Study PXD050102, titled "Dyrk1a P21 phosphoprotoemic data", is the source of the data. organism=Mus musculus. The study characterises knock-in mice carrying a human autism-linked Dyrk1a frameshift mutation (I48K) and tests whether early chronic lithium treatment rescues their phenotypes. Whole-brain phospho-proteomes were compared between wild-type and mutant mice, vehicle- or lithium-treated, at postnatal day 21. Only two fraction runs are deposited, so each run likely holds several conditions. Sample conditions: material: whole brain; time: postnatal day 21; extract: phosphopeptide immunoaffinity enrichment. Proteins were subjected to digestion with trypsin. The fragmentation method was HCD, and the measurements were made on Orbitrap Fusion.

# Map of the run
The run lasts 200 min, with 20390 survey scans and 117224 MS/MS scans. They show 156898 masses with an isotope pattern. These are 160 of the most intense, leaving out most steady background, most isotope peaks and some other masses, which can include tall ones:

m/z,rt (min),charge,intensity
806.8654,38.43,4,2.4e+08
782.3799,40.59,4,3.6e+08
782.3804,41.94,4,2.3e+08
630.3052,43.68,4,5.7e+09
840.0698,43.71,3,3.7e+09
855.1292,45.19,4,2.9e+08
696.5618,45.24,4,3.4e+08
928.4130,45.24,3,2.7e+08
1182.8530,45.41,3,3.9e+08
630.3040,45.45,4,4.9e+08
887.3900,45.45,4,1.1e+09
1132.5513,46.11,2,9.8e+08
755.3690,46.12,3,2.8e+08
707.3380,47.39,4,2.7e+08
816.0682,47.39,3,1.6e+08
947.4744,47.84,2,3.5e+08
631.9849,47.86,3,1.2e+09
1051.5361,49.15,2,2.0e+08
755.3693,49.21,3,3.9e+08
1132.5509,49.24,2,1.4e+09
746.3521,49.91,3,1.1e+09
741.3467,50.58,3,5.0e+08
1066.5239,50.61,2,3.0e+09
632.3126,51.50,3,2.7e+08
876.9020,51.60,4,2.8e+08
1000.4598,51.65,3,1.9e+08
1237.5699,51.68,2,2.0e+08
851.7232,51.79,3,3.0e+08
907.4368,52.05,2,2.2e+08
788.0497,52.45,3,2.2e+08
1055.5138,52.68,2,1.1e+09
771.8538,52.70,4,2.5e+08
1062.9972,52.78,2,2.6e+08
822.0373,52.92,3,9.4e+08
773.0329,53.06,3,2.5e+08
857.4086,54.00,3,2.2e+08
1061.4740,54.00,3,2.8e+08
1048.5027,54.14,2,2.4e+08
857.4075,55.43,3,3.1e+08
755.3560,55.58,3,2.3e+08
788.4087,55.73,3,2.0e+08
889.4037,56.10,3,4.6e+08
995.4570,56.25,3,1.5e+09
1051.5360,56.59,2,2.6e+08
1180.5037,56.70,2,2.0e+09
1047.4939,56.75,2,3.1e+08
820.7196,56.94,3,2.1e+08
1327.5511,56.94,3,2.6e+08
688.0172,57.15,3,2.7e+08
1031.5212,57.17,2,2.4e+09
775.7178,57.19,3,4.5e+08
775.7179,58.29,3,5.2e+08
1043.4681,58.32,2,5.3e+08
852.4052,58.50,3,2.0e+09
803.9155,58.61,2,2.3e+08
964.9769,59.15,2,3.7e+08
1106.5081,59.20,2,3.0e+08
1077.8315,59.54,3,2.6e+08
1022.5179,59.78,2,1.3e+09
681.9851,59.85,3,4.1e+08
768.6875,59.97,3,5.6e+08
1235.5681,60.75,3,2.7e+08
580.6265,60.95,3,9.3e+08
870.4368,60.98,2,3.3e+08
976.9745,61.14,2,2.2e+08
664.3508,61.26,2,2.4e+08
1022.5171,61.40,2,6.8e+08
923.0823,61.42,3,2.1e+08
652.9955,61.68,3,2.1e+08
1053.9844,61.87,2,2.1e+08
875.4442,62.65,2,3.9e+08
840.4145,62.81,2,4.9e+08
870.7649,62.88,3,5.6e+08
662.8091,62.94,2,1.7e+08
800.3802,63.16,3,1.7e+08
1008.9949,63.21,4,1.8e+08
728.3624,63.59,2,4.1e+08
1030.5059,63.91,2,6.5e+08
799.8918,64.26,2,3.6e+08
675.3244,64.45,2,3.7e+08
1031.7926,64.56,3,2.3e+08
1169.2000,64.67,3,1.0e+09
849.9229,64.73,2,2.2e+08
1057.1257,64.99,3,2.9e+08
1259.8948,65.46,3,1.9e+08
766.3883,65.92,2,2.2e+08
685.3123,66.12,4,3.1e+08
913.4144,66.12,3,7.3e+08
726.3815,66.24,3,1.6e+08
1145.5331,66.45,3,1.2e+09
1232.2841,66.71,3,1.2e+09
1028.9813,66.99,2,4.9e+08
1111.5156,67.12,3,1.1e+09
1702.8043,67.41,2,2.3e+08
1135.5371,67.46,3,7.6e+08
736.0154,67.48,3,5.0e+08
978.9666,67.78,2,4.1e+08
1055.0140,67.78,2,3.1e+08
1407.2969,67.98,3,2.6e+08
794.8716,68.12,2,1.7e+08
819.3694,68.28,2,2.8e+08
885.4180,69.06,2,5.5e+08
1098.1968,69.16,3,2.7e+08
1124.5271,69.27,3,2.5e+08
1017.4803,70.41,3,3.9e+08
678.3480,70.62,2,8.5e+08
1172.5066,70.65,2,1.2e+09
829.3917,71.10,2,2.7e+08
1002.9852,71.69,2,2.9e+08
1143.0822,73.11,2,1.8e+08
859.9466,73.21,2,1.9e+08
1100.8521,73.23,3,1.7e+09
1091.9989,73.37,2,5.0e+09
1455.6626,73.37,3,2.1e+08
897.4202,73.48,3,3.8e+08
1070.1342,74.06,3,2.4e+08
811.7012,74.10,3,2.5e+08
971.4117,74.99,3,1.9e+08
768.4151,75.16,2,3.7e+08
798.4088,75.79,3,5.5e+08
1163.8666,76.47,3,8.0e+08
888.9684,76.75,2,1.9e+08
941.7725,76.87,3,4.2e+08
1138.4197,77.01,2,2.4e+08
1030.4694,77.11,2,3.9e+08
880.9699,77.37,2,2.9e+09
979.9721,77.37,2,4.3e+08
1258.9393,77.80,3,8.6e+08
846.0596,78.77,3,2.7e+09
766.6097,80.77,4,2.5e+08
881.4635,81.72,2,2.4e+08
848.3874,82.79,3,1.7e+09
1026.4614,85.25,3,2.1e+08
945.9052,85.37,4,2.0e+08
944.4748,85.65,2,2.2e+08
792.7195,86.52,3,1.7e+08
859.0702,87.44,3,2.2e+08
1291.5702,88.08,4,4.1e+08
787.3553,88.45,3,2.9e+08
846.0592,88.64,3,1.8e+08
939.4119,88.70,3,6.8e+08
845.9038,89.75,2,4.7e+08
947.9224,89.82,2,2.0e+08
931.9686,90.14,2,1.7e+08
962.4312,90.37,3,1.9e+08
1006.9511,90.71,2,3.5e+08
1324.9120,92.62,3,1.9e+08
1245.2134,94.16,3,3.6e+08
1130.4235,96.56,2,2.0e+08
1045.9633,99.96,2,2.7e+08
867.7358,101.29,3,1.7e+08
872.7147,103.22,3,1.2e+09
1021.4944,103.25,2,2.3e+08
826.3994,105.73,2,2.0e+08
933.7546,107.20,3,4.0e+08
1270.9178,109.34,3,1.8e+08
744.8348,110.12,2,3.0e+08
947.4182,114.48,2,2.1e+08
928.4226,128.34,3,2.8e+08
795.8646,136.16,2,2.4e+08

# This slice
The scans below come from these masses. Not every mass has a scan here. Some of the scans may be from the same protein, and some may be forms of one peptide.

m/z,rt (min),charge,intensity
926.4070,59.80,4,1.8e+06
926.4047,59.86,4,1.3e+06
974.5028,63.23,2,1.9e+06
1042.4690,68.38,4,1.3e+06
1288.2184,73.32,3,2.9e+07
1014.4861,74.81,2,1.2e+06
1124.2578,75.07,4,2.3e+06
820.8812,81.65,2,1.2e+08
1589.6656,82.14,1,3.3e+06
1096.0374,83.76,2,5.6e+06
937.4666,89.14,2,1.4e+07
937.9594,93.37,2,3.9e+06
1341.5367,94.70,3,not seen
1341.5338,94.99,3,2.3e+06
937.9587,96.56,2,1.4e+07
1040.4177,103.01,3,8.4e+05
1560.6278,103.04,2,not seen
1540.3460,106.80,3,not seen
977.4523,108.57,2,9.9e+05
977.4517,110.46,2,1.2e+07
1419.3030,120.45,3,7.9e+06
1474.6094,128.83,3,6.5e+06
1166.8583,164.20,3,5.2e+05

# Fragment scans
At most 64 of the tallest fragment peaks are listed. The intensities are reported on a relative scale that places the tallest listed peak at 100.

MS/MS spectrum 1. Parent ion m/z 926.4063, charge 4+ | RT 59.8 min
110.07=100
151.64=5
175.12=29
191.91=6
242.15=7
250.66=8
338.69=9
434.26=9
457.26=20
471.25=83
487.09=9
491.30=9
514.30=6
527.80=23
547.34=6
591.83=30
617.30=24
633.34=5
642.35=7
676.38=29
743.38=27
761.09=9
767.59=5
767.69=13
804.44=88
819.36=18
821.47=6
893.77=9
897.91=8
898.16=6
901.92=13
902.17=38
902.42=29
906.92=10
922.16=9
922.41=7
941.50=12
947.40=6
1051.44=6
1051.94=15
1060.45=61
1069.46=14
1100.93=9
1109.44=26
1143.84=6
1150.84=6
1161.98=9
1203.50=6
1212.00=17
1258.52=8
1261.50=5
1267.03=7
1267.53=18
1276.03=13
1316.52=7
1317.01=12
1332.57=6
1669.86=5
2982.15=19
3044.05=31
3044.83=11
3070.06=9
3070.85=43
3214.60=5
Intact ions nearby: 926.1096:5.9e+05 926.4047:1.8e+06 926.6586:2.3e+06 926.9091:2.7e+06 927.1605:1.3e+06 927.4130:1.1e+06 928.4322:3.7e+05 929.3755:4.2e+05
Labelled peaks:
m/z 110.07: imm(H)
m/z 804.44: b4
m/z 471.25: b5++
m/z 1060.45: y18-H3PO4++
m/z 902.17: precursor-H3PO4++++ isotope
m/z 591.83: b7++
m/z 175.12: y1
m/z 676.38: b3
m/z 902.42: precursor-H3PO4++++ 2nd isotope
m/z 743.38: b10++
m/z 1109.44: y18++
m/z 617.30: y5
m/z 527.80: b6++
m/z 819.36: y7
m/z 1212.00: y21-H3PO4++
m/z 901.92: precursor-H3PO4++++
m/z 1276.03: y22-H3PO4++
m/z 941.50: b5
m/z 1317.01: y22-NH3++ isotope
m/z 434.26: b1
m/z 1100.93: y18-NH3++
m/z 922.16: precursor-NH3++++
m/z 1316.52: y22-NH3++
m/z 242.15: int. IQ
m/z 922.41: precursor-NH3++++ isotope
m/z 642.35: b8++
m/z 547.34: b2
m/z 947.40: y16-H3PO4++
m/z 1332.57: y23-H3PO4++
m/z 633.34: b8-H2O++
Possible identities: {"[TMTpro]-ELEQHIQTSDPENFQSEERS[Phospho]DSDVNNDR": "low", "[TMTpro]-ELEQHIQTSDPENFQS[Phospho]EERSDSDVNNDR": "low"}
The fragments leave the site open.

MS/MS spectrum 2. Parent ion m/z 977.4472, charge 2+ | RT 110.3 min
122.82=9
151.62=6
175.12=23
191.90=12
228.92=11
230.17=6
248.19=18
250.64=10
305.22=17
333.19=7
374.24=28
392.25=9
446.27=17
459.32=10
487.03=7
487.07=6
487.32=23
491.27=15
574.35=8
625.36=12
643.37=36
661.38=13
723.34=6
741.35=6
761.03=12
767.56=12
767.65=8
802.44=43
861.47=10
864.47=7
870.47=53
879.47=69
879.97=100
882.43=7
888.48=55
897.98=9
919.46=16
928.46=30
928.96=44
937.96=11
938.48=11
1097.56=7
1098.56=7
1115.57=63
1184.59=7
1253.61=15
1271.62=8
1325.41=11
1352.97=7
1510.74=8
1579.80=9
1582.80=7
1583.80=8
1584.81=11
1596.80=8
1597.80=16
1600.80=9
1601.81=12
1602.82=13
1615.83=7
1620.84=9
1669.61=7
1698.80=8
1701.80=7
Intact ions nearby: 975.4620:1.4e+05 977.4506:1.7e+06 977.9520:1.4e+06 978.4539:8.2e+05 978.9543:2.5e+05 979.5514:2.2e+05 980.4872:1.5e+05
Labelled peaks:
m/z 1115.57: y10
m/z 928.96: precursor-H3PO4++ isotope
m/z 802.44: y7
m/z 928.46: precursor-H3PO4++
m/z 487.32: b2-H3PO4
m/z 175.12: y1
m/z 446.27: y4
m/z 305.22: tag ion
m/z 1271.62: y12-H3PO4
m/z 574.35: b3-H3PO4
m/z 333.19: y3
m/z 1098.56: y10-H2O isotope
m/z 1184.59: y11-H3PO4
m/z 1097.56: y10-H2O
m/z 741.35: b4-H3PO4
Possible identities: {"[TMTpro]-S[Phospho]LSS[Phospho]PTDNLELSAR": "fairly high", "[TMTpro]-SLS[Phospho]S[Phospho]PTDNLELSAR": "very low"}
The fragments leave the site open.

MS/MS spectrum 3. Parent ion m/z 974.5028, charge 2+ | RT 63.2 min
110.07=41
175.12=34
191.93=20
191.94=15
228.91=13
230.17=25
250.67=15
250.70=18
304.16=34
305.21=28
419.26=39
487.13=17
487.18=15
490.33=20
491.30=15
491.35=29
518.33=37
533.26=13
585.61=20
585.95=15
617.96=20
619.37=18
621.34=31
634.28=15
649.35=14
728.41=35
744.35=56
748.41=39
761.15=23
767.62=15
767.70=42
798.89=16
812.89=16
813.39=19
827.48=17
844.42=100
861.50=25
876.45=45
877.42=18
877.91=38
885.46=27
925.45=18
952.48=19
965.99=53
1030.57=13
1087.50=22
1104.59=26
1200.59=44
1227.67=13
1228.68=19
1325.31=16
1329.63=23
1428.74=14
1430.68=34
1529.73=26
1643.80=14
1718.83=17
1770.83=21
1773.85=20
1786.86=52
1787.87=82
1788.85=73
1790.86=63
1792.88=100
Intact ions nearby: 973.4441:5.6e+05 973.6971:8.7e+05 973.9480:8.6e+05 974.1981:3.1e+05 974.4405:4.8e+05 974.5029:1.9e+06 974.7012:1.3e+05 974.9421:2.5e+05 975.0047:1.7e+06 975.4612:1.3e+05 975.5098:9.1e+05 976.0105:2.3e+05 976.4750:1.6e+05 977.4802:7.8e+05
Labelled peaks:
m/z 844.42: y7
m/z 965.99: precursor-NH3++
m/z 1200.59: y10
m/z 419.26: b1
m/z 748.41: b4
m/z 518.33: b2
m/z 1430.68: y12
m/z 304.16: y2
m/z 175.12: y1
m/z 305.21: tag ion
m/z 1529.73: y13
m/z 1104.59: b7
m/z 861.50: b5
m/z 1329.63: y11
m/z 1087.50: y9
m/z 490.33: a2
m/z 619.37: b3
m/z 634.28: y5
Possible identities: {"[TMTpro]-NVTELNEPLSNEER": "high"}

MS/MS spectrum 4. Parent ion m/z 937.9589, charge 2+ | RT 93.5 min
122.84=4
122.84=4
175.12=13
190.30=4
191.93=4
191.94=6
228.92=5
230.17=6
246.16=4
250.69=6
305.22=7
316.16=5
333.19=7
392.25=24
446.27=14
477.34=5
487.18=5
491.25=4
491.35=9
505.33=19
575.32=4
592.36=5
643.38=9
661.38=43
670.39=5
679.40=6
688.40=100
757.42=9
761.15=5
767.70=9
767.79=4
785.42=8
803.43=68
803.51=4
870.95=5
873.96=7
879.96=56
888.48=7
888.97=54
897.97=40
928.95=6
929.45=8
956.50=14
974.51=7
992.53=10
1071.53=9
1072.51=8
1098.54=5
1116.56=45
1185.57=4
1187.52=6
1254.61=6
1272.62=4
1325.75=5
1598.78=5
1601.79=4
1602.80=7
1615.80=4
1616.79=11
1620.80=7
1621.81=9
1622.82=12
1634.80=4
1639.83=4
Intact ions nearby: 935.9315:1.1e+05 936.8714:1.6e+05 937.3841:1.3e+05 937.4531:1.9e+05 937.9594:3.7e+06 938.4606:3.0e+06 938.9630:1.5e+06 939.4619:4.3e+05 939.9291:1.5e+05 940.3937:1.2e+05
Compared with scan 2, the neutral mass is about 78.98 Da lighter. Recurring here: that scan's y1, y3 and y4.
Labelled peaks:
m/z 688.40: y6
m/z 803.43: y7
m/z 888.97: precursor-H3PO4++
m/z 661.38: b4-H2O
m/z 392.25: b1
m/z 505.33: b2
m/z 446.27: y4
m/z 175.12: y1
m/z 785.42: y7-H2O
m/z 929.45: precursor-H2O++ isotope
m/z 333.19: y3
m/z 305.22: tag ion
m/z 974.51: b7-H3PO4
m/z 928.95: precursor-H2O++
m/z 1187.52: b8
m/z 679.40: b4
m/z 670.39: y6-H2O
m/z 316.16: y3-NH3
m/z 592.36: b3
m/z 1098.54: y10-H3PO4
m/z 477.34: a2
m/z 1185.57: y11-H3PO4
m/z 1272.62: y12-H3PO4
m/z 246.16: y2
m/z 575.32: y5
Possible identities: {"[TMTpro]-SLSSPT[Phospho]DN[Deamidated]LELSAR": "fairly high"}

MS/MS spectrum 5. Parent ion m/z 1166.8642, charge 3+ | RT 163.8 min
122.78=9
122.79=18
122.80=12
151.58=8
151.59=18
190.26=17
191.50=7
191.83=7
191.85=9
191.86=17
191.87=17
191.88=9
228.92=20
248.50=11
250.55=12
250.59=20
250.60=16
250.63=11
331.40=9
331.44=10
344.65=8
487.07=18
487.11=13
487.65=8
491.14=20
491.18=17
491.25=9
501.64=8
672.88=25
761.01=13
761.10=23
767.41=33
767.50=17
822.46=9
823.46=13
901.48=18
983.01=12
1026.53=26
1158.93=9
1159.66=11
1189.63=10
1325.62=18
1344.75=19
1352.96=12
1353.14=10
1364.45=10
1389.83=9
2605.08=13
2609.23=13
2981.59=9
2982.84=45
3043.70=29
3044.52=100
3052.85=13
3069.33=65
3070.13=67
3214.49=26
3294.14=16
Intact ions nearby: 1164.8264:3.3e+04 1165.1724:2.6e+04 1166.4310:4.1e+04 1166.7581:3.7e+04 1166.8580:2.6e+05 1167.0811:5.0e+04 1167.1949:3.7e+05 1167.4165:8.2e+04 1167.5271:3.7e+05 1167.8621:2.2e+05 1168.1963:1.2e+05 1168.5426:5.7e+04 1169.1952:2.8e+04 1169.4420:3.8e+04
Labelled peaks:
m/z 3069.33: y24-NH3
m/z 1026.53: y16++
m/z 672.88: y9++
m/z 1344.75: y9
m/z 901.48: y14++
m/z 983.01: y15++
m/z 822.46: y12++
Possible identities: {"[Acetyl]-AALDS[Phospho]DS[Phospho]DEDLISYGTGLEPLDEGERPK[TMTpro]": "low"}

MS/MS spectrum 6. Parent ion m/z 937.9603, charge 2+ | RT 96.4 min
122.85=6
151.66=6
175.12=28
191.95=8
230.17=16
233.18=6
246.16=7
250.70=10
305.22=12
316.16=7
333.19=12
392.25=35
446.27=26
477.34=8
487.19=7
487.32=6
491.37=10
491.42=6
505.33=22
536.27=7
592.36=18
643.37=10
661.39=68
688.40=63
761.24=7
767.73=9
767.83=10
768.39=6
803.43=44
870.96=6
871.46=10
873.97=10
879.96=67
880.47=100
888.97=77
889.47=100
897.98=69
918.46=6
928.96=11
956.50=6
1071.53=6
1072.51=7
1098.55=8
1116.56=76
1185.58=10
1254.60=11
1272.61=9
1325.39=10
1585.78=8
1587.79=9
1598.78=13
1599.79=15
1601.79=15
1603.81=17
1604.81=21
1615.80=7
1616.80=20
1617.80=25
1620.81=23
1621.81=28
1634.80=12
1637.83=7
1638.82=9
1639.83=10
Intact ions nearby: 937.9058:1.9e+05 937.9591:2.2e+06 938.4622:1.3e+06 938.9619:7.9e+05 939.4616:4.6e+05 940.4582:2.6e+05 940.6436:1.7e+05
The same precursor as scan 4, but 3 min later. Recurring here: scan 4's b2, b3, y1, y2, y3, y4, y6 and y7.
Labelled peaks:
m/z 889.47: precursor-H3PO4++ isotope
m/z 888.97: precursor-H3PO4++
m/z 661.39: b4-H2O
m/z 688.40: y6
m/z 803.43: y7
m/z 392.25: b1
m/z 175.12: y1
m/z 446.27: y4
m/z 505.33: b2
m/z 592.36: b3
m/z 305.22: tag ion
m/z 333.19: y3
m/z 928.96: precursor-H2O++
m/z 1185.58: y11-H3PO4
m/z 1272.61: y12-H3PO4
m/z 1098.55: y10-H3PO4
m/z 477.34: a2
m/z 316.16: y3-NH3
m/z 246.16: y2
m/z 487.32: b2-H2O
m/z 918.46: y8
Possible identities: {"[TMTpro]-SLSSPT[Phospho]DN[Deamidated]LELSAR": "fairly high"}

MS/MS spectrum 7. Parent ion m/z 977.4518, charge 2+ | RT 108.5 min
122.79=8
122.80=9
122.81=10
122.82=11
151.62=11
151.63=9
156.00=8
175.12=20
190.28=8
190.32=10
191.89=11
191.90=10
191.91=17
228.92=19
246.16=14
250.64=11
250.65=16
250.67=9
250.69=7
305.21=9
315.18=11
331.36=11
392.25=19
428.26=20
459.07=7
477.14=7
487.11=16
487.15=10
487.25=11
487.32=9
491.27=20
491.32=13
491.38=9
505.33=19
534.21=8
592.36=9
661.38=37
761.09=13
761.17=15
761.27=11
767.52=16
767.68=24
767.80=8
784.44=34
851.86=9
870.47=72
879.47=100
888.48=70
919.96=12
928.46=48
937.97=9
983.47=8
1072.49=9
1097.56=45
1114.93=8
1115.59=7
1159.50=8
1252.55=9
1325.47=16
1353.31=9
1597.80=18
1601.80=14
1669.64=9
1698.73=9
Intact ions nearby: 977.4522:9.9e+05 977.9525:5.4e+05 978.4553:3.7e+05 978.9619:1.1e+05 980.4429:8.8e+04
Compared with scan 6, this peptide measures about 78.98 Da heavier. Recurring here: that scan's b1, b2, b3, y1 and y2.
Labelled peaks:
m/z 928.46: precursor-H3PO4++
m/z 1097.56: y10-H3PO4
m/z 661.38: b4-H3PO4
m/z 784.44: y7-H3PO4
m/z 175.12: y1
m/z 428.26: y4-H3PO4
m/z 392.25: b1
m/z 505.33: b2
m/z 246.16: y2
m/z 315.18: y3-H3PO4
m/z 305.21: tag ion
m/z 487.32: b2-H2O
m/z 592.36: b3
m/z 1072.49: b7
Possible identities: {"[TMTpro]-SLSS[Phospho]PTDNLELS[Phospho]AR": "high"}

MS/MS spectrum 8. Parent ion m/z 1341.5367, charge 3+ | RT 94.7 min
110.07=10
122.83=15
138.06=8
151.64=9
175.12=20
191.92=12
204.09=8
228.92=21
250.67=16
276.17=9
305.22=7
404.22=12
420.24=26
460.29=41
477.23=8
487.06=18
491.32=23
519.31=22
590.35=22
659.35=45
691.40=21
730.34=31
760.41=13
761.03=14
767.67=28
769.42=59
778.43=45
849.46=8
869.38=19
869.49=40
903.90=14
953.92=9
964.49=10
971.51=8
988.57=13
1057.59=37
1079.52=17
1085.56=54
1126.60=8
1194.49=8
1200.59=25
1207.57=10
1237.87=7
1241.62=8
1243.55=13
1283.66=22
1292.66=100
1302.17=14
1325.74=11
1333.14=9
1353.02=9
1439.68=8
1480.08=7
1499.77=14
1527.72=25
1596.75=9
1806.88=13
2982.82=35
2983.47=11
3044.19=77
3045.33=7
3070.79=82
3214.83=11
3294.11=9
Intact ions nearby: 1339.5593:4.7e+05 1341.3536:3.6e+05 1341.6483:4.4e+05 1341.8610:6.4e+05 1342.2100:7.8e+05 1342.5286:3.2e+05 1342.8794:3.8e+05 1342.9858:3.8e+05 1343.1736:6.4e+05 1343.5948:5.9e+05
Labelled peaks:
m/z 659.35: y7
m/z 869.49: y9
m/z 730.34: b10++
m/z 175.12: y1
m/z 869.38: b12++
m/z 1079.52: b7
m/z 903.90: b13-H3PO4++
m/z 404.22: y4
m/z 964.49: b6
m/z 110.07: imm(H)
m/z 1207.57: b8
m/z 276.17: y2
m/z 849.46: b5
m/z 1194.49: b18-H3PO4++
m/z 1126.60: y11
m/z 1439.68: y14-H3PO4
m/z 1241.62: y12
m/z 305.22: tag ion
Possible identities: {"[TMTpro]-SQSELDDQHDYDS[Phospho]VAS[Phospho]DEDT[Phospho]DQEPLPSAGATR": "fairly high"}

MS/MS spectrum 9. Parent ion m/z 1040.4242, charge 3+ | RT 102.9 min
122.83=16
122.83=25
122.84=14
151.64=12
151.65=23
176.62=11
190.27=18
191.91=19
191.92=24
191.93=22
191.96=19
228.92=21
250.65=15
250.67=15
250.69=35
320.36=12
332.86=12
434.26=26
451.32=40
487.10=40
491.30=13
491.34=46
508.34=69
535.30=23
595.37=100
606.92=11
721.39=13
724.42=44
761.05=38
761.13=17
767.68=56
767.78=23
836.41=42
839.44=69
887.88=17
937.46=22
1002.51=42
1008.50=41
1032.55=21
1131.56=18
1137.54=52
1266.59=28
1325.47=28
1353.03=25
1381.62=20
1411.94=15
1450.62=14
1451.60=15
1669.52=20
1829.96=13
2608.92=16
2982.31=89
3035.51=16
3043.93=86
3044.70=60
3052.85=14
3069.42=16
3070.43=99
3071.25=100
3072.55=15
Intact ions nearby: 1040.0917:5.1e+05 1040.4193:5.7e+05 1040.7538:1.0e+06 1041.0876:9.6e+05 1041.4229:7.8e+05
Labelled peaks:
m/z 595.37: y3
m/z 839.44: y5
m/z 508.34: y2
m/z 1137.54: b7
m/z 724.42: y4
m/z 1002.51: y6
m/z 836.41: b4
m/z 1008.50: b6
m/z 451.32: y1
m/z 1266.59: b8
m/z 434.26: b1
m/z 535.30: b2
m/z 937.46: b5
m/z 1381.62: b9
m/z 1131.56: y7
m/z 1450.62: b10-H2O
m/z 721.39: b3
Possible identities: {"[TMTpro]-ETWDTAEEDSGT[Phospho]DS[Phospho]EYDESGK[TMTpro]": "low", "[TMTpro]-ETWDTAEEDS[Phospho]GTDS[Phospho]EYDESGK[TMTpro]": "very low", "[TMTpro]-ETWDTAEEDS[Phospho]GT[Phospho]DSEYDESGK[TMTpro]": "very low"}
The fragments leave the site open.

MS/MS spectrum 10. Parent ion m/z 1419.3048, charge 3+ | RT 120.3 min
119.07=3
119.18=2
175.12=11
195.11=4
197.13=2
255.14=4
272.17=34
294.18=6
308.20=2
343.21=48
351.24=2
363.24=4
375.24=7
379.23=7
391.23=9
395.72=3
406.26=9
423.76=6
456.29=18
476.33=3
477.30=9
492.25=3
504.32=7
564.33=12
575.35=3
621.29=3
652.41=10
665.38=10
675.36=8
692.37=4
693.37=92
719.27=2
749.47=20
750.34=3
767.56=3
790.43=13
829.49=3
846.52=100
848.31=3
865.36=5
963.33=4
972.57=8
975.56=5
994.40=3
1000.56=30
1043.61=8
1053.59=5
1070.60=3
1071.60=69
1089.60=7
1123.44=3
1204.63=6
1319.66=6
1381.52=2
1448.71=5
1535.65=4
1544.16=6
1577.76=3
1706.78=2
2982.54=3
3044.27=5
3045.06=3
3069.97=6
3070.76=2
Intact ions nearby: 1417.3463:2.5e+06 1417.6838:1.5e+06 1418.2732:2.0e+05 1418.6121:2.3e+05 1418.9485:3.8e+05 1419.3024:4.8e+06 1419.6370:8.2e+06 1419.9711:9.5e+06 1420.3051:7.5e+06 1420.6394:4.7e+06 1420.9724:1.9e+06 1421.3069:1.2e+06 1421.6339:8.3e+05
Labelled peaks:
m/z 846.52: y8
m/z 693.37: b4
m/z 1071.60: b8
m/z 343.21: y3
m/z 272.17: y2
m/z 1000.56: b7
m/z 749.47: y7
m/z 456.29: y4
m/z 790.43: b5
m/z 564.33: b3
m/z 175.12: y1
m/z 665.38: a4
m/z 652.41: y6
m/z 391.23: int. PPPV
m/z 477.30: b2
m/z 406.26: b1
m/z 675.36: b4-H2O
m/z 1043.61: a8
m/z 972.57: a7
m/z 379.23: int. PPLA
m/z 504.32: int. PPPVI
m/z 375.24: y7++
m/z 1089.60: y10
m/z 423.76: y8++
m/z 294.18: int. PPV
m/z 1319.66: y12
m/z 1204.63: y11
m/z 1544.16: y27-H3PO4++
m/z 1448.71: y13
m/z 975.56: y9
m/z 1053.59: b8-H2O
m/z 255.14: y2-NH3
m/z 195.11: int. PP
m/z 575.35: int. PLAPPV
m/z 1577.76: y14
m/z 829.49: y8-NH3
m/z 308.20: int. PPL
m/z 719.27: int. PPVS[Phospho]EE
m/z 197.13: int. PV
m/z 1706.78: y15
Possible identities: {"[TMTpro]-TASEPPLAPPVS[Phospho]EEEDEEEEEEEDDNEPPPVIAPR": "high"}

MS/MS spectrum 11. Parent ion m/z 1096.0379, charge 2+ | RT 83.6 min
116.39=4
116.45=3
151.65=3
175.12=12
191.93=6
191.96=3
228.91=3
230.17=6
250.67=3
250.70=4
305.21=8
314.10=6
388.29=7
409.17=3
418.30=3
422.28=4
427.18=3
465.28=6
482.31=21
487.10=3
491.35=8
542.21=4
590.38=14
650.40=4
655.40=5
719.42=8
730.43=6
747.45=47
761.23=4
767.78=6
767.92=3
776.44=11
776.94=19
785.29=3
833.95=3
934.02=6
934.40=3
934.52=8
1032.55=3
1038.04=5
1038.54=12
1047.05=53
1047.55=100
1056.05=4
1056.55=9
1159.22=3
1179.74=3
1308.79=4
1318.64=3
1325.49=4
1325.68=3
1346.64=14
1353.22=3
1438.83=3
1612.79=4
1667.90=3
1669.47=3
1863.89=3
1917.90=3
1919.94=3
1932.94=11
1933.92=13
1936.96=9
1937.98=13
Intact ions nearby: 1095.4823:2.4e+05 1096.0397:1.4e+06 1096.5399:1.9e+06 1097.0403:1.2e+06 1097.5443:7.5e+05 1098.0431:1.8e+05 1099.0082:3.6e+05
Labelled peaks:
m/z 1047.55: precursor-H3PO4++ isotope
m/z 1047.05: precursor-H3PO4++
m/z 747.45: y7
m/z 482.31: y4
m/z 776.94: y11++ isotope
m/z 590.38: y8++
m/z 1346.64: b9-H3PO4
m/z 175.12: y1
m/z 776.44: y11++
m/z 719.42: y10++
m/z 934.52: y14++ isotope
m/z 305.21: tag ion
m/z 934.02: y14++
m/z 314.10: b3-H3PO4
m/z 730.43: y7-NH3
m/z 465.28: y4-NH3
m/z 650.40: y6
m/z 1308.79: y9
m/z 542.21: b5-H3PO4
m/z 833.95: y12++
m/z 785.29: b7-H3PO4
m/z 1179.74: y8
m/z 427.18: b4-H3PO4
Possible identities: {"[Acetyl]-S[Phospho]DSLDNEEK[TMTpro]PPAPPLR": "fairly high", "[Acetyl]-SDS[Phospho]LDNEEK[TMTpro]PPAPPLR": "very low"}
The fragments leave the site open.

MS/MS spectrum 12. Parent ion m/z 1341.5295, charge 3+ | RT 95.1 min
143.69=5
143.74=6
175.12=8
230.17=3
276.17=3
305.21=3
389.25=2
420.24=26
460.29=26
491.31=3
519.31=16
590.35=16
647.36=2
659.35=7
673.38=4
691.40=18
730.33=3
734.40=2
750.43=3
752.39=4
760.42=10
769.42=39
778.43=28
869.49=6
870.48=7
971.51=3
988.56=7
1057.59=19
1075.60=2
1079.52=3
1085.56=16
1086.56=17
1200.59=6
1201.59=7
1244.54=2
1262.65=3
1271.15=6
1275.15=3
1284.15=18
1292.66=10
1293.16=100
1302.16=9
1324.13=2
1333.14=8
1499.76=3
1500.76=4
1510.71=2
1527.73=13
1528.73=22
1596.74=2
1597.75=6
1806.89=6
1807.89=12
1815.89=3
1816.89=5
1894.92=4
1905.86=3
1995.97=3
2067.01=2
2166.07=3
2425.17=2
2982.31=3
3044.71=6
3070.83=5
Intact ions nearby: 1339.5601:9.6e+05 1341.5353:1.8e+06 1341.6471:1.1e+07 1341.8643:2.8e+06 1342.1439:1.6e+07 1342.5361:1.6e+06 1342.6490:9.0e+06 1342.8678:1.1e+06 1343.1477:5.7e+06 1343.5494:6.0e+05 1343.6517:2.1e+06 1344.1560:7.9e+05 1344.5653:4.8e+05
Labelled peaks:
m/z 175.12: y1
m/z 659.35: y7
m/z 869.49: y9
m/z 305.21: tag ion
m/z 276.17: y2
m/z 730.33: b10++
m/z 1079.52: b7
Possible identities: {"[TMTpro]-SQSELDDQHDYDS[Phospho]VAS[Phospho]DEDT[Phospho]DQEPLPSAGATR": "very low", "[TMTpro]-SQSELDDQHDY[Phospho]DSVAS[Phospho]DEDT[Phospho]DQEPLPSAGATR": "very low", "[TMTpro]-SQSELDDQHDY[Phospho]DS[Phospho]VASDEDT[Phospho]DQEPLPSAGATR": "very low", "[TMTpro]-SQSELDDQHDY[Phospho]DS[Phospho]VAS[Phospho]DEDTDQEPLPSAGATR": "very low"}
The fragments leave the site open.

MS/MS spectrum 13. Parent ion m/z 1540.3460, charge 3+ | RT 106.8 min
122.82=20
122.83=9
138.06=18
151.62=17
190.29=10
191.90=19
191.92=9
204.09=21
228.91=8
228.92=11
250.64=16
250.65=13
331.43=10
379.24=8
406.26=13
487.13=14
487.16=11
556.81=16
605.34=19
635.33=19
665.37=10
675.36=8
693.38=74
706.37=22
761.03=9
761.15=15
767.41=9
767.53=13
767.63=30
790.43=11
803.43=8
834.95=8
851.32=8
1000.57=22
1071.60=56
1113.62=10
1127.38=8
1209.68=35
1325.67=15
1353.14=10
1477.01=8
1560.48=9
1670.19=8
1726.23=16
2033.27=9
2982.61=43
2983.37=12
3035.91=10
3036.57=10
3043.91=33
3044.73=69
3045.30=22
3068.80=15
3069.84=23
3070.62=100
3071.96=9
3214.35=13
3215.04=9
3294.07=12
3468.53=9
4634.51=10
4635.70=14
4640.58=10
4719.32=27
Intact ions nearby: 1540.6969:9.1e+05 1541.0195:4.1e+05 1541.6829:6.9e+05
Relative to scan 10, the neutral mass is about 363.12 Da heavier. Recurring here: scan 10's b1, b4, b5, b7 and b8.
Labelled peaks:
m/z 693.38: b4
m/z 1071.60: b8
m/z 1209.68: y11
m/z 1000.57: b7
m/z 706.37: y6
m/z 605.34: y11++
m/z 635.33: y5
m/z 556.81: y10++
m/z 406.26: b1
m/z 790.43: b5
m/z 379.24: int. PPLA
Possible identities: {"[TMTpro]-TASEPPLAPPVS[Phospho]EEEDEEEEEEEDDNEPPPVIAPRPEH": "low"}

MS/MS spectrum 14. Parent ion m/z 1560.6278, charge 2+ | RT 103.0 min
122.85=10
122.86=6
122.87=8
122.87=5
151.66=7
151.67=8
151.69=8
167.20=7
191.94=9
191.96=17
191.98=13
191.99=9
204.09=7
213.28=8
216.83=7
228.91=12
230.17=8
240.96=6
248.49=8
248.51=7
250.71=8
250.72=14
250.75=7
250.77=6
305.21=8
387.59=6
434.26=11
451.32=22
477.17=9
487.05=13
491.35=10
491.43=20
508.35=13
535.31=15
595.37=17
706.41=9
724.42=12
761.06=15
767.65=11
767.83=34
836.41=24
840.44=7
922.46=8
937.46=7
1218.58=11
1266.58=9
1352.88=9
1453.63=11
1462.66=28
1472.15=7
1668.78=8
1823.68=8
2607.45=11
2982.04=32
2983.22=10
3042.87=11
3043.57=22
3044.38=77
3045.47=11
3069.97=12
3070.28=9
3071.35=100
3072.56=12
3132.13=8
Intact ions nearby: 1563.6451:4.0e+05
Labelled peaks:
m/z 836.41: b4
m/z 451.32: y1
m/z 595.37: y3
m/z 535.31: b2
m/z 508.35: y2
m/z 724.42: y4
m/z 434.26: b1
m/z 1218.58: y8
m/z 1266.58: b8
m/z 706.41: y4-H2O
m/z 305.21: tag ion
m/z 937.46: b5
Possible identities: {"[TMTpro]-ETWDTAEEDS[Phospho]GT[Phospho]DSEYDESGK[TMTpro] at M+1": "fairly high", "[TMTpro]-ETWDTAEEDS[Phospho]GTDS[Phospho]EYDESGK[TMTpro] at M+1": "very low"}
The fragments leave the site open.

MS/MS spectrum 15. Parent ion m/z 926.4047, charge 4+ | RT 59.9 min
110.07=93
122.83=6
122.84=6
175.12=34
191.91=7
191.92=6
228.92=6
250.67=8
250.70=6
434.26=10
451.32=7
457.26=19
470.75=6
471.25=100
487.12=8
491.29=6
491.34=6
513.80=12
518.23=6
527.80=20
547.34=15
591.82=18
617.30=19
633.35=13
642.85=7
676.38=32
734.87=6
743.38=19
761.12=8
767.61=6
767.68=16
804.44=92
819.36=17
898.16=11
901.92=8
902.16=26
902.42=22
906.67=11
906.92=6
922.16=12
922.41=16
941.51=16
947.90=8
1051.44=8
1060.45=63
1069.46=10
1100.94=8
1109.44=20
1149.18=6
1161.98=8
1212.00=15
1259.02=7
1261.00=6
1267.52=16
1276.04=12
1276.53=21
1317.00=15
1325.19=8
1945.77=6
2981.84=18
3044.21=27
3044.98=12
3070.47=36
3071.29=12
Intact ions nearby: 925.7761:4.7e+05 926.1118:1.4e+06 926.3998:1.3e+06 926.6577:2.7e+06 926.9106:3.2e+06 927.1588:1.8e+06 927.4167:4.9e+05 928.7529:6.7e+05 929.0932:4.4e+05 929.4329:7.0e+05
Labelled peaks:
m/z 471.25: b5++
m/z 110.07: imm(H)
m/z 804.44: b4
m/z 1060.45: y18-H3PO4++
m/z 175.12: y1
m/z 676.38: b3
m/z 902.16: precursor-H3PO4++++ isotope
m/z 902.42: precursor-H3PO4++++ 2nd isotope
m/z 1276.53: y22-H3PO4++ isotope
m/z 527.80: b6++
m/z 1109.44: y18++
m/z 743.38: b10++
m/z 617.30: y5
m/z 591.82: b7++
m/z 819.36: y7
m/z 922.41: precursor-NH3++++ isotope
m/z 941.51: b5
m/z 1212.00: y21-H3PO4++
m/z 547.34: b2
m/z 633.35: b8-H2O++
m/z 922.16: precursor-NH3++++
m/z 1276.04: y22-H3PO4++
m/z 434.26: b1
m/z 901.92: precursor-H3PO4++++
m/z 734.87: b10-NH3++
m/z 518.23: y4
Possible identities: {"[TMTpro]-ELEQHIQTSDPENFQSEERS[Phospho]DSDVNNDR": "low", "[TMTpro]-ELEQHIQTSDPENFQS[Phospho]EERSDSDVNNDR": "low"}
The fragments leave the site open.

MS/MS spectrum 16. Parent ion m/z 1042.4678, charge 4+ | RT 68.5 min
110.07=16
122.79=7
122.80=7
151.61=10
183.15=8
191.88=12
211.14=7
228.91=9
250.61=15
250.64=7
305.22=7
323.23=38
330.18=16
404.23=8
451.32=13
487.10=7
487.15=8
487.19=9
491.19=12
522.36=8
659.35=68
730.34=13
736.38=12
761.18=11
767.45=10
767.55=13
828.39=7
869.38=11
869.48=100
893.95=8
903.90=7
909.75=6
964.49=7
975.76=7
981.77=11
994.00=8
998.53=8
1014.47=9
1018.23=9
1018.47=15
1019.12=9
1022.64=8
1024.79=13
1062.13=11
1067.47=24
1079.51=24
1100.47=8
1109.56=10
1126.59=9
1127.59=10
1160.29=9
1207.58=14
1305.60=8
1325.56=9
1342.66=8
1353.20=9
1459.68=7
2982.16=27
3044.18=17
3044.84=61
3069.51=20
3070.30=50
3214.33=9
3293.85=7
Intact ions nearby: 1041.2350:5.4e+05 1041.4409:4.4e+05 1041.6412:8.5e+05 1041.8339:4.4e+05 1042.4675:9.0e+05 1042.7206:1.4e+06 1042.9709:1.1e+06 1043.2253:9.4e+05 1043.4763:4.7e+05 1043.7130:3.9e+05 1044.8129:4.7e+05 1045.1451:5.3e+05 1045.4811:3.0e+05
Relative to scan 8, the neutral mass is about 144.25 Da heavier. Recurring here: that scan's b6, b7, b8, b10++ and b12++.
Labelled peaks:
m/z 3070.30: y28-H2O
m/z 1079.51: b7
m/z 110.07: imm(H)
m/z 1207.58: b8
m/z 730.34: b10++
m/z 736.38: b4
m/z 869.38: b12++
m/z 305.22: tag ion
m/z 903.90: b13-H2O++
m/z 964.49: b6
Possible identities: {"[TMTpro]-SQSELDDQHDYDSVASDEDTDQEPLPSAGATRNNR": "low"}

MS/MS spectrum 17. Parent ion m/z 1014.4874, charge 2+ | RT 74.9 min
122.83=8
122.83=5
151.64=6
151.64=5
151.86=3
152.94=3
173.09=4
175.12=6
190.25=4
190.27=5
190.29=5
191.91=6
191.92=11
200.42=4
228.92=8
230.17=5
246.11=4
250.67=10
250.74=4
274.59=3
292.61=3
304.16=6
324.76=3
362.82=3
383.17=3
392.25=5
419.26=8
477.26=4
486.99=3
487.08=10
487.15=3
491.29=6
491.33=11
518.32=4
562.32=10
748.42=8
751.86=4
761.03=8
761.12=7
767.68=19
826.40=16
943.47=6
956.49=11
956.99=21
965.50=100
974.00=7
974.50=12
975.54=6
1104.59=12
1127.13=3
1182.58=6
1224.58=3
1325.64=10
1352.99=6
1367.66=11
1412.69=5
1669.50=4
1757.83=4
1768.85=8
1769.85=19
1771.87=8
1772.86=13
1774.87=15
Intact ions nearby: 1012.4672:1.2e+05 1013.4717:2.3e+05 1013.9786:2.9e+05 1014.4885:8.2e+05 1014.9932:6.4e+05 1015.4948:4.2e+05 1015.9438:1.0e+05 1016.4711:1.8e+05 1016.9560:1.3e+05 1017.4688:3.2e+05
Compared with scan 3, this peptide measures about 79.97 Da heavier. Recurring here: scan 3's b1, b2, b4, b7, y1 and y2.
Labelled peaks:
m/z 965.50: precursor-H3PO4++
m/z 826.40: y7-H3PO4
m/z 1104.59: b7
m/z 748.42: b4
m/z 419.26: b1
m/z 1182.58: y10-H3PO4
m/z 975.54: b6
m/z 304.16: y2
m/z 175.12: y1
m/z 518.32: b2
Possible identities: {"[TMTpro]-NVTELNEPLS[Phospho]NEER": "high"}

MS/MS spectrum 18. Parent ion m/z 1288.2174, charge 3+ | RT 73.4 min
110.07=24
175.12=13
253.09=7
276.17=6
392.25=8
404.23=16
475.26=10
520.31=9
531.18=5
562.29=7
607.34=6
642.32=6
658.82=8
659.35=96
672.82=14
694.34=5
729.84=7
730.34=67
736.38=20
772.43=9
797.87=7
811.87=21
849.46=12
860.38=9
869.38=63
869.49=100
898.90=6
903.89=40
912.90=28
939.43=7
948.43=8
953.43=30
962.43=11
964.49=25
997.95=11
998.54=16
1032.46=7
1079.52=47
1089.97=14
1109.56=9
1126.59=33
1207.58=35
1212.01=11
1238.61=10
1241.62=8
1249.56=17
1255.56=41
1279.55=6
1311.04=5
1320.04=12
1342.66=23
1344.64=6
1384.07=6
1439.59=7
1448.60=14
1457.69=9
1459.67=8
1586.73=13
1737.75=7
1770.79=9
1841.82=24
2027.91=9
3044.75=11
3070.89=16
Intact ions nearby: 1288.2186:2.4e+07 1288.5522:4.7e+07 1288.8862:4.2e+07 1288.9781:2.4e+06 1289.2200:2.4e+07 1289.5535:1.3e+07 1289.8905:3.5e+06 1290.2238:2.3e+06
Compared with scan 8, the neutral mass is about 159.96 Da lighter. Recurring here: that scan's b12++, y1, y2, y4, y7, y9, y11 and y12.
Labelled peaks:
m/z 869.49: y9
m/z 659.35: y7
m/z 730.34: b10++
m/z 869.38: b12++
m/z 1079.52: b7
m/z 1255.56: precursor-H3PO4+++
m/z 903.89: b13-H2O++
m/z 1207.58: b8
m/z 1126.59: y11
m/z 953.43: b14-H2O++
m/z 912.90: b13++
m/z 964.49: b6
m/z 1841.82: y18-H3PO4
m/z 110.07: imm(H)
m/z 1342.66: y13
m/z 811.87: b11++
m/z 736.38: b4
m/z 404.23: y4
m/z 672.82: b9++
m/z 1448.60: b23-H3PO4++
m/z 1089.97: b17-H3PO4++
m/z 175.12: y1
m/z 1586.73: y15
m/z 849.46: b5
m/z 1320.04: b21-H3PO4++
m/z 1212.01: b19-H3PO4++
m/z 997.95: b15++
m/z 962.43: b14++
m/z 475.26: y5
m/z 1770.79: y17-H3PO4
m/z 1109.56: y11-NH3
m/z 520.31: b2
m/z 1457.69: y14
m/z 2027.91: y20-H3PO4
m/z 860.38: b12-H2O++
m/z 772.43: y8
m/z 1459.67: b10
m/z 1241.62: y12
m/z 392.25: b1
m/z 1032.46: b16-H3PO4++
m/z 562.29: y6
m/z 1737.75: b12
m/z 253.09: int. HD
m/z 1279.55: y24-H3PO4++
m/z 276.17: y2
m/z 1344.64: b9
m/z 642.32: y7-NH3
m/z 607.34: b3
m/z 1384.07: b22-H3PO4++
m/z 531.18: int. HDYD
Possible identities: {"[TMTpro]-SQSELDDQHDYDSVAS[Phospho]DEDTDQEPLPSAGATR": "high"}

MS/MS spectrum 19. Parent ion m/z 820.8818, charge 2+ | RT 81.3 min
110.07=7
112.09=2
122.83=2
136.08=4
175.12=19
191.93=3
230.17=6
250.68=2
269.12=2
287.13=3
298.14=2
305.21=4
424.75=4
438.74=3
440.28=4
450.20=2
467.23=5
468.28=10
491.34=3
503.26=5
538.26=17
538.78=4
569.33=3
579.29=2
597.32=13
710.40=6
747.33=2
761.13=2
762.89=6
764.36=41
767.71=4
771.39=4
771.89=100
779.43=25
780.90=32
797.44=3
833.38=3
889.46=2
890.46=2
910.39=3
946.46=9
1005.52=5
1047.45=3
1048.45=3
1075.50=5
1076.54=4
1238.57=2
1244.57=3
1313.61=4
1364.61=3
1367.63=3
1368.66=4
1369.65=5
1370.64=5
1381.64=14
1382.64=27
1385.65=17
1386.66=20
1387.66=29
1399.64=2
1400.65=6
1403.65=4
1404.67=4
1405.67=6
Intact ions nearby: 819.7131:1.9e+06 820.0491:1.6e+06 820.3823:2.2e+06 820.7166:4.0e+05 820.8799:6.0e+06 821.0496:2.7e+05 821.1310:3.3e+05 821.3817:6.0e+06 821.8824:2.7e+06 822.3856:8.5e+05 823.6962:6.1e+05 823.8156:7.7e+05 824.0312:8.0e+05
Labelled peaks:
m/z 771.89: precursor-H3PO4++
m/z 764.36: y6
m/z 779.43: b4-H3PO4
m/z 175.12: y1
m/z 538.26: y4
m/z 597.32: b2
m/z 468.28: b1
m/z 946.46: y8-H3PO4
m/z 710.40: b3
m/z 1075.50: y9-H3PO4
m/z 467.23: y3
m/z 1005.52: b6-H3PO4
m/z 136.08: imm(Y)
m/z 1368.66: b9-H3PO4
m/z 440.28: a1
m/z 305.21: tag ion
m/z 833.38: y7-H3PO4
m/z 287.13: y2-NH3
m/z 569.33: a2
m/z 298.14: int. PEA
m/z 112.09: imm(R-NH3)
m/z 747.33: y6-NH3
m/z 450.20: y3-NH3
Possible identities: {"[TMTpro]-YEIS[Phospho]PEAYER": "high"}

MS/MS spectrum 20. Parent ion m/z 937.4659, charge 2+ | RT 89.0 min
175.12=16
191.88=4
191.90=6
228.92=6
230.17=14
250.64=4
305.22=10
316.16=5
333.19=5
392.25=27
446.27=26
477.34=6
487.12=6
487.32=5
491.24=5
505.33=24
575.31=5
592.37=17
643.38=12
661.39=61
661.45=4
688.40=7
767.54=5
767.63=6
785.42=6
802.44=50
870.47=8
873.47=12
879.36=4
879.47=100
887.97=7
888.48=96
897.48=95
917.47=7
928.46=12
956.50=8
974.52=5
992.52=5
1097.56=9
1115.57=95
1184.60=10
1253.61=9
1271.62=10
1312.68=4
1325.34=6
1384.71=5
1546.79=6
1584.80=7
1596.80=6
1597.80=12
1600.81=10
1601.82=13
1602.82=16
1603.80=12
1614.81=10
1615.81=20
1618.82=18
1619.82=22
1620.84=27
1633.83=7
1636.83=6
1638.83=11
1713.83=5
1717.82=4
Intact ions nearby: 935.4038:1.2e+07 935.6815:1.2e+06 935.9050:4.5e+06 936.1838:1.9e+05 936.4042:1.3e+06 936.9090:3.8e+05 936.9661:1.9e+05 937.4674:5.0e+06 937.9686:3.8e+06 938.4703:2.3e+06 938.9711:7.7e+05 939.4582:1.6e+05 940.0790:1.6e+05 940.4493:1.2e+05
Against scan 2, the neutral mass is about 79.96 Da lighter. The peaks in common include that scan's y1, y3, y4, y7 and y10.
Labelled peaks:
m/z 888.48: precursor-H3PO4++
m/z 1115.57: y10
m/z 661.39: b4-H3PO4
m/z 802.44: y7
m/z 392.25: b1
m/z 446.27: y4
m/z 505.33: b2
m/z 592.37: b3
m/z 175.12: y1
m/z 928.46: precursor-H2O++
m/z 1271.62: y12-H3PO4
m/z 305.22: tag ion
m/z 1184.60: y11-H3PO4
m/z 1097.56: y10-H2O
m/z 688.40: y6
m/z 917.47: y8
m/z 785.42: y7-NH3
m/z 477.34: a2
m/z 487.32: b2-H2O
m/z 333.19: y3
m/z 1384.71: y13-H3PO4
m/z 974.52: b7-H3PO4
m/z 575.31: y5
m/z 316.16: y3-NH3
Possible identities: {"[TMTpro]-SLSS[Phospho]PTDNLELSAR": "high"}

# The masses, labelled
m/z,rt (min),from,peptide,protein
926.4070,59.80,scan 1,[TMTpro]-ELEQHIQTSDPENFQSEERS[Phospho]DSDVNNDR (site uncertain),Usp47
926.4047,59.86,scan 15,[TMTpro]-ELEQHIQTSDPENFQSEERS[Phospho]DSDVNNDR (site uncertain),Usp47
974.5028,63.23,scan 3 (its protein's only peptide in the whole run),[TMTpro]-NVTELNEPLSNEER,Ywhag (rests on one peptide)
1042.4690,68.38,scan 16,[TMTpro]-SQSELDDQHDYDSVASDEDTDQEPLPSAGATRNNR (uncertain),"Git1, if the peptide is right"
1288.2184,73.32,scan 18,[TMTpro]-SQSELDDQHDYDSVAS[Phospho]DEDTDQEPLPSAGATR,Git1
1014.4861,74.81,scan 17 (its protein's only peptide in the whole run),[TMTpro]-NVTELNEPLS[Phospho]NEER,Ywhag (rests on one peptide)
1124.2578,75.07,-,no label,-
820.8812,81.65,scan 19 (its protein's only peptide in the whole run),[TMTpro]-YEIS[Phospho]PEAYER,Tbcb (rests on one peptide)
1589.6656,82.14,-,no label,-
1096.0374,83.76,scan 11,[Acetyl]-S[Phospho]DSLDNEEK[TMTpro]PPAPPLR (site uncertain),Pak3
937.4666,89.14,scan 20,[TMTpro]-SLSS[Phospho]PTDNLELSAR,Git1
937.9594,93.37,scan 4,[TMTpro]-SLSSPT[Phospho]DN[Deamidated]LELSAR,Git1
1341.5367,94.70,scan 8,[TMTpro]-SQSELDDQHDYDS[Phospho]VAS[Phospho]DEDT[Phospho]DQEPLPSAGATR,Git1
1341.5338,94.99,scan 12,[TMTpro]-SQSELDDQHDYDS[Phospho]VAS[Phospho]DEDT[Phospho]DQEPLPSAGATR (only a guess),"Git1, if the peptide is right"
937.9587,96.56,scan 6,[TMTpro]-SLSSPT[Phospho]DN[Deamidated]LELSAR,Git1
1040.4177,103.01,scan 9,[TMTpro]-ETWDTAEEDSGT[Phospho]DS[Phospho]EYDESGK[TMTpro] (site uncertain),Usp47
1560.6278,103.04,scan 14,[TMTpro]-ETWDTAEEDS[Phospho]GT[Phospho]DSEYDESGK[TMTpro] at M+1 (site uncertain),Usp47
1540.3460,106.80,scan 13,[TMTpro]-TASEPPLAPPVS[Phospho]EEEDEEEEEEEDDNEPPPVIAPRPEH (uncertain),"Pak3, if the peptide is right"
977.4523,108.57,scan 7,[TMTpro]-SLSS[Phospho]PTDNLELS[Phospho]AR,Git1
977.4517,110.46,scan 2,[TMTpro]-S[Phospho]LSS[Phospho]PTDNLELSAR (site uncertain),Git1
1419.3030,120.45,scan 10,[TMTpro]-TASEPPLAPPVS[Phospho]EEEDEEEEEEEDDNEPPPVIAPR,Pak3
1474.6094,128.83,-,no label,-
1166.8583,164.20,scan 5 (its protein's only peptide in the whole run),[Acetyl]-AALDS[Phospho]DS[Phospho]DEDLISYGTGLEPLDEGERPK[TMTpro] (uncertain),"Gpatch1, if the peptide is right (rests on one peptide)"

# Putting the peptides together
- Scans 1, 9, 14 and 15: 2 peptides of Ubiquitin carboxyl-terminal hydrolase 47 (Usp47, Q8BY87). These scans cover residues 926-953 and 1005-1025 of its 1376 residues.
- Scans 2, 4, 6, 7, 8, 18 and 20: 2 peptides of ARF GTPase-activating protein GIT1 (Git1, Q68FF6). These scans cover residues 368-413 of its 770 residues. Scans 12 and 16 may belong here too.
- Scans 10 and 11: 2 peptides of Serine/threonine-protein kinase PAK 3 (Pak3, Q61036). These scans cover residues 2-17 and 175-209 of its 559 residues. Scan 13 may belong here too.